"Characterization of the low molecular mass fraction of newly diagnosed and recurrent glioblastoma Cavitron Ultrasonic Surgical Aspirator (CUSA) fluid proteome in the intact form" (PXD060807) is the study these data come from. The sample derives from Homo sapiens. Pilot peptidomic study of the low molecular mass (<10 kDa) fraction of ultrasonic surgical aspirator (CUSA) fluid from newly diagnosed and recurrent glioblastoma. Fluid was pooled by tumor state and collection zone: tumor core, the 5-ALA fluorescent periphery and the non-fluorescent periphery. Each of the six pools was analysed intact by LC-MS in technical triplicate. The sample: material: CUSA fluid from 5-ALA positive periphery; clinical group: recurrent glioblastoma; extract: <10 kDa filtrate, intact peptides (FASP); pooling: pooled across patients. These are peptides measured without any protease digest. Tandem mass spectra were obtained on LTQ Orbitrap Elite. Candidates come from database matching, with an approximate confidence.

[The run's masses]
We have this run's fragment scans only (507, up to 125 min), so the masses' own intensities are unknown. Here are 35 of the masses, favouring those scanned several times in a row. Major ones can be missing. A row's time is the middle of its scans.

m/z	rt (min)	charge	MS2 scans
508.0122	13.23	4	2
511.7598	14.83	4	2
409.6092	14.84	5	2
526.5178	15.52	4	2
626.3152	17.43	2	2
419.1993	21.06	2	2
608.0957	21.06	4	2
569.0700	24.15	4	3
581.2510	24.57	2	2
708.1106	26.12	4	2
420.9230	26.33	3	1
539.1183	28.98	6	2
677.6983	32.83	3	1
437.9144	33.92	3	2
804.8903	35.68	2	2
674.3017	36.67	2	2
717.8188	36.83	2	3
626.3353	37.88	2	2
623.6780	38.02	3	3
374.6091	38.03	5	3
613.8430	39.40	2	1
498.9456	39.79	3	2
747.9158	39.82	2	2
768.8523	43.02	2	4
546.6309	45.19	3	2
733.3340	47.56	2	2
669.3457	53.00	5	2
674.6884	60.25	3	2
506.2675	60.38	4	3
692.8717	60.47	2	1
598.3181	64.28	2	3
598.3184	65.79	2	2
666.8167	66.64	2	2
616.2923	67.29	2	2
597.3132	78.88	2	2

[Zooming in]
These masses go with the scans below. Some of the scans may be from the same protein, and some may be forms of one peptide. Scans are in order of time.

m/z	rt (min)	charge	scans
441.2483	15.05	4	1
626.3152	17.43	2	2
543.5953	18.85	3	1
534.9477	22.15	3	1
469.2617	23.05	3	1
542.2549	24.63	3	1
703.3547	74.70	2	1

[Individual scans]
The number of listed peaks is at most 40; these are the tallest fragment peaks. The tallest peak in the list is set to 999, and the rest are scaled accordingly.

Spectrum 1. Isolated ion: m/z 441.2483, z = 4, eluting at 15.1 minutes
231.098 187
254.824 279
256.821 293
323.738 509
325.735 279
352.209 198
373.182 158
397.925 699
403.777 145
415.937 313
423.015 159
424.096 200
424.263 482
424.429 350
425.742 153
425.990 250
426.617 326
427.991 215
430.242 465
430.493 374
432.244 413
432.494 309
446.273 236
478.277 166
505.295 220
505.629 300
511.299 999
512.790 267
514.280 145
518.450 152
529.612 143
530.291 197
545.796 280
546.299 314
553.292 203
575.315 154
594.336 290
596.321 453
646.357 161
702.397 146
What each peak is:
y4: 446.273
y5: 575.315
y6(2+): 352.209
y10(2+): 545.796
y11(2+): 596.321
y13(2+): 702.397
y14(3+): 511.299
b2: 231.098
b10(2+): 530.291
b11(2+): 594.336
y10(2+) 13C: 546.299
Candidates:
1. TEKLVTSKGDKELRTG, 0.90
From: Fibrinogen alpha chain (FGA, P02671)

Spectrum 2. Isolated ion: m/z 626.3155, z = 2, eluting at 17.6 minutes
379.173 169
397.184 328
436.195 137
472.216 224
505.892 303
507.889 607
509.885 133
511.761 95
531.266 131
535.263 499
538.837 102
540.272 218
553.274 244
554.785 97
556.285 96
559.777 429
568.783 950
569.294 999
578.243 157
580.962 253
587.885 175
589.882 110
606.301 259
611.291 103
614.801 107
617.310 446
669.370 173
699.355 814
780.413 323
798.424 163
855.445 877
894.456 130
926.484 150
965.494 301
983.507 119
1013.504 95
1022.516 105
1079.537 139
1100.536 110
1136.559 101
What each peak is:
y7: 472.216
y9: 699.355
y10: 798.424
y11: 855.445
y12: 926.484
y13: 983.507
y15(2+): 569.294
b6: 397.184
b8: 553.274
b10: 780.413
b12: 894.456
b13: 965.494
b14: 1022.516
b14(2+): 511.761
b15: 1079.537
b15(2+): 540.272
b16: 1136.559
b16(2+): 568.783
y8-NH3: 611.291
b6-H2O: 379.173
b7-H2O: 436.195
b8-H2O: 535.263
b9-H2O: 606.301
b15-H2O(2+): 531.266
b16-H2O(2+): 559.777
precursor-H2O(2+): 617.310
Candidates:
1. GGPGGAGVARGGAGGGP, 0.99
From: Neurogranin (NRGN, Q92686)

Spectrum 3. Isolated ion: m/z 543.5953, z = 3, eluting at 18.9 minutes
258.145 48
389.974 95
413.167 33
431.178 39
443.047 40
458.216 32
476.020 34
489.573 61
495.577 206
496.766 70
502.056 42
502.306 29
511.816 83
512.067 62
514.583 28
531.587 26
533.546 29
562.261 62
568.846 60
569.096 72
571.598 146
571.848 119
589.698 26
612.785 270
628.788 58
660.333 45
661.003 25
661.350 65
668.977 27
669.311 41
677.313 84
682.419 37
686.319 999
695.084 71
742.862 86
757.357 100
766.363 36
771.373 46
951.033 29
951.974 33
What each peak is:
y10(2+): 562.261
y11(2+): 612.785
y12(2+): 686.319
y13(2+): 742.862
y13(3+): 495.577
y14(2+): 771.373
y14(3+): 514.583
b3: 258.145
b14(2+): 757.357
y12-H2O(2+): 677.313
Candidates:
1. SGIFTNTKESSSHHP, 0.90
From: Fibrinogen alpha chain (FGA, P02671)

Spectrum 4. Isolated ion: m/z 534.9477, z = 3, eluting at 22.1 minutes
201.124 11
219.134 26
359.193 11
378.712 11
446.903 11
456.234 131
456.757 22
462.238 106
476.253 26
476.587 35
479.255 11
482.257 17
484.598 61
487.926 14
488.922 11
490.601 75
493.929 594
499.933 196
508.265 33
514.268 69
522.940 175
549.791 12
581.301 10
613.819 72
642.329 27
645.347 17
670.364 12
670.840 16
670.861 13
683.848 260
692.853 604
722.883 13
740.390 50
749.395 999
What each peak is:
y2: 219.134
y14(2+): 722.883
y14(3+): 482.257
b7(2+): 378.712
b9(2+): 456.757
b10(2+): 514.268
b11(2+): 549.791
b12(2+): 613.819
b13(2+): 642.329
b14(2+): 692.853
b15(2+): 749.395
y2-H2O: 201.124
y4-H2O: 359.193
y10-H2O(2+): 479.255
y12-H2O(2+): 581.301
y13-H2O(2+): 645.347
b14-H2O(2+): 683.848
b15-H2O(2+): 740.390
Candidates:
1. SAHKGFKGVDAQGTLS, 0.99
From: Myelin basic protein (MBP, P02686)

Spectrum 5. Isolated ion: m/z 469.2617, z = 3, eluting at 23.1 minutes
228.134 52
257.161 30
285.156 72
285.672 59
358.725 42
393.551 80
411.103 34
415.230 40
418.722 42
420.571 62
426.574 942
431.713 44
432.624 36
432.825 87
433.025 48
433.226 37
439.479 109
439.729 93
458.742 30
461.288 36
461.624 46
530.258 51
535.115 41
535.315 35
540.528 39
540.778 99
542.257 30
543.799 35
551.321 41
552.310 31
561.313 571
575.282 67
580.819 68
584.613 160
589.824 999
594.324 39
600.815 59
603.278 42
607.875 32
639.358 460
What each peak is:
y5(2+): 285.672
y11(2+): 561.313
y12(2+): 589.824
y12(3+): 393.551
y13(2+): 639.358
y13(3+): 426.574
b3: 228.134
b4: 285.156
b10(2+): 418.722
y11-H2O(2+): 552.310
y12-H2O(2+): 580.819
a4: 257.161
Candidates:
1. GAVGPRGPSGPQGIR, 0.90
From: Collagen alpha-2(I) chain (COL1A2, P08123)

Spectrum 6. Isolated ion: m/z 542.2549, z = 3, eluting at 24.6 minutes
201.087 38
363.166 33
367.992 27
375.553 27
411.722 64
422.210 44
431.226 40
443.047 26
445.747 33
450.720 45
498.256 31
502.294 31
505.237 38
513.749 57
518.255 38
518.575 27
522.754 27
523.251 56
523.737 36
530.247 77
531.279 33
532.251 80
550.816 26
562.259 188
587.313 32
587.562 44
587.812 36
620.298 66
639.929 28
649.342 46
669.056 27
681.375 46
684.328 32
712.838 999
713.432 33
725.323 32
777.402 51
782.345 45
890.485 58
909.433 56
What each peak is:
y5: 505.237
y6: 562.259
y7: 725.323
y7(2+): 363.166
y8: 782.345
y12(2+): 620.298
y13(2+): 684.328
y14(2+): 712.838
y15(3+): 518.575
b2: 201.087
b8(2+): 422.210
b9(2+): 450.720
b10(2+): 532.251
b10-H2O(2+): 523.251
b10-NH3(2+): 523.737
Candidates:
1. AEGQRPGFGYGGRASD, 0.90
From: Myelin basic protein (MBP, P02686)

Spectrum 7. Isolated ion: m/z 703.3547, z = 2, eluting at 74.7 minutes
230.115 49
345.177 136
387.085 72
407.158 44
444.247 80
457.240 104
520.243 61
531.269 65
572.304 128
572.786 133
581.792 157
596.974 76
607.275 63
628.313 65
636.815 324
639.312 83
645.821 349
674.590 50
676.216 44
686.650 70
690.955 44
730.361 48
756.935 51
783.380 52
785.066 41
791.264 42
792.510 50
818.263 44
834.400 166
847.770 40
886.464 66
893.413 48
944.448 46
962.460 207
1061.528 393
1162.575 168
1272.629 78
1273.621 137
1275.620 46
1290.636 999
What each peak is:
y3: 345.177
y4: 444.247
y5: 572.304
y8: 886.464
b4: 407.158
b5: 520.243
b6: 607.275
b8: 834.400
b9: 962.460
b10: 1061.528
b11: 1162.575
b12: 1290.636
b9-H2O: 944.448
b12-H2O: 1272.629
internal TQ: 230.115
internal QVTQ: 457.240
Candidates:
1. DFGSLSNLQVTQP, 0.99
From: Small ribosomal subunit protein eS17 (RPS17, P08708)

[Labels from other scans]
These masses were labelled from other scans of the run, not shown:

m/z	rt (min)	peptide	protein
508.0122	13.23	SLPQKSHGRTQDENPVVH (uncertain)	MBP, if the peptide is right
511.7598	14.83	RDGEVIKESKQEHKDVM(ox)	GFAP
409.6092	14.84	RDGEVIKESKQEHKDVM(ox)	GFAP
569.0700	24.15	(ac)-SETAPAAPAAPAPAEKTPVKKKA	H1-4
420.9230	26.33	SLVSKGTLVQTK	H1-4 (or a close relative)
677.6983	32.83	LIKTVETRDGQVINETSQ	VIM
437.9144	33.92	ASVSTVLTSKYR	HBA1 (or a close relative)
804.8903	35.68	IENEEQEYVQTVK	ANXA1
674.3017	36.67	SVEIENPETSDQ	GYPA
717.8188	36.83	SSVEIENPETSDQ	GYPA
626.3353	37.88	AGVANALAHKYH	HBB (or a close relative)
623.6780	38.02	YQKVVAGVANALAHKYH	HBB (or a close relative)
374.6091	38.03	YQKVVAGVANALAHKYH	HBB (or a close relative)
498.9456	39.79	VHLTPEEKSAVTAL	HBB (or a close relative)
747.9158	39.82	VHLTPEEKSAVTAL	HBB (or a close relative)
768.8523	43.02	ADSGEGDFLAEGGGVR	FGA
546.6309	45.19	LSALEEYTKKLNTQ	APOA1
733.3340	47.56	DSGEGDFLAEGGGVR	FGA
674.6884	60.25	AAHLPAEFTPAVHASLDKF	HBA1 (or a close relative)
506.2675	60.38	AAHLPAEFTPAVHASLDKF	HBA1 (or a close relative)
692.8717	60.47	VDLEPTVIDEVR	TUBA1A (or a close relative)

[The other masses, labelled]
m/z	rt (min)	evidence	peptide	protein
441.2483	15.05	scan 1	TEKLVTSKGDKELRTG	FGA
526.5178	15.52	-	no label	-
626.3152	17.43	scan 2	GGPGGAGVARGGAGGGP	NRGN
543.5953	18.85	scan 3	SGIFTNTKESSSHHP	FGA
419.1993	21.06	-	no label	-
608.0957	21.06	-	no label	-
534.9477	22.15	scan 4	SAHKGFKGVDAQGTLS	MBP
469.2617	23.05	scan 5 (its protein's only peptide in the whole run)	GAVGPRGPSGPQGIR	COL1A2 (rests on one peptide)
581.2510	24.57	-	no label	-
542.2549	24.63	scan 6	AEGQRPGFGYGGRASD	MBP
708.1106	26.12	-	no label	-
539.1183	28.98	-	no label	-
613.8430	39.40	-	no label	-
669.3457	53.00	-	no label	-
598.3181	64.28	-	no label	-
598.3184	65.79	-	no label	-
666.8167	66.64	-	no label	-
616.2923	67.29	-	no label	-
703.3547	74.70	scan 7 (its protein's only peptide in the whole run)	DFGSLSNLQVTQP	RPS17 (rests on one peptide)
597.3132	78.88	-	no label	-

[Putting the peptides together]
- Scans 1 and 3: 2 peptides of Fibrinogen alpha chain (FGA, P02671). These scans cover residues 430-445 and 551-565 of its 866 residues.
- Scans 4 and 6: 2 peptides of Myelin basic protein (MBP, P02686). These scans cover residues 252-267 and 270-285 of its 304 residues.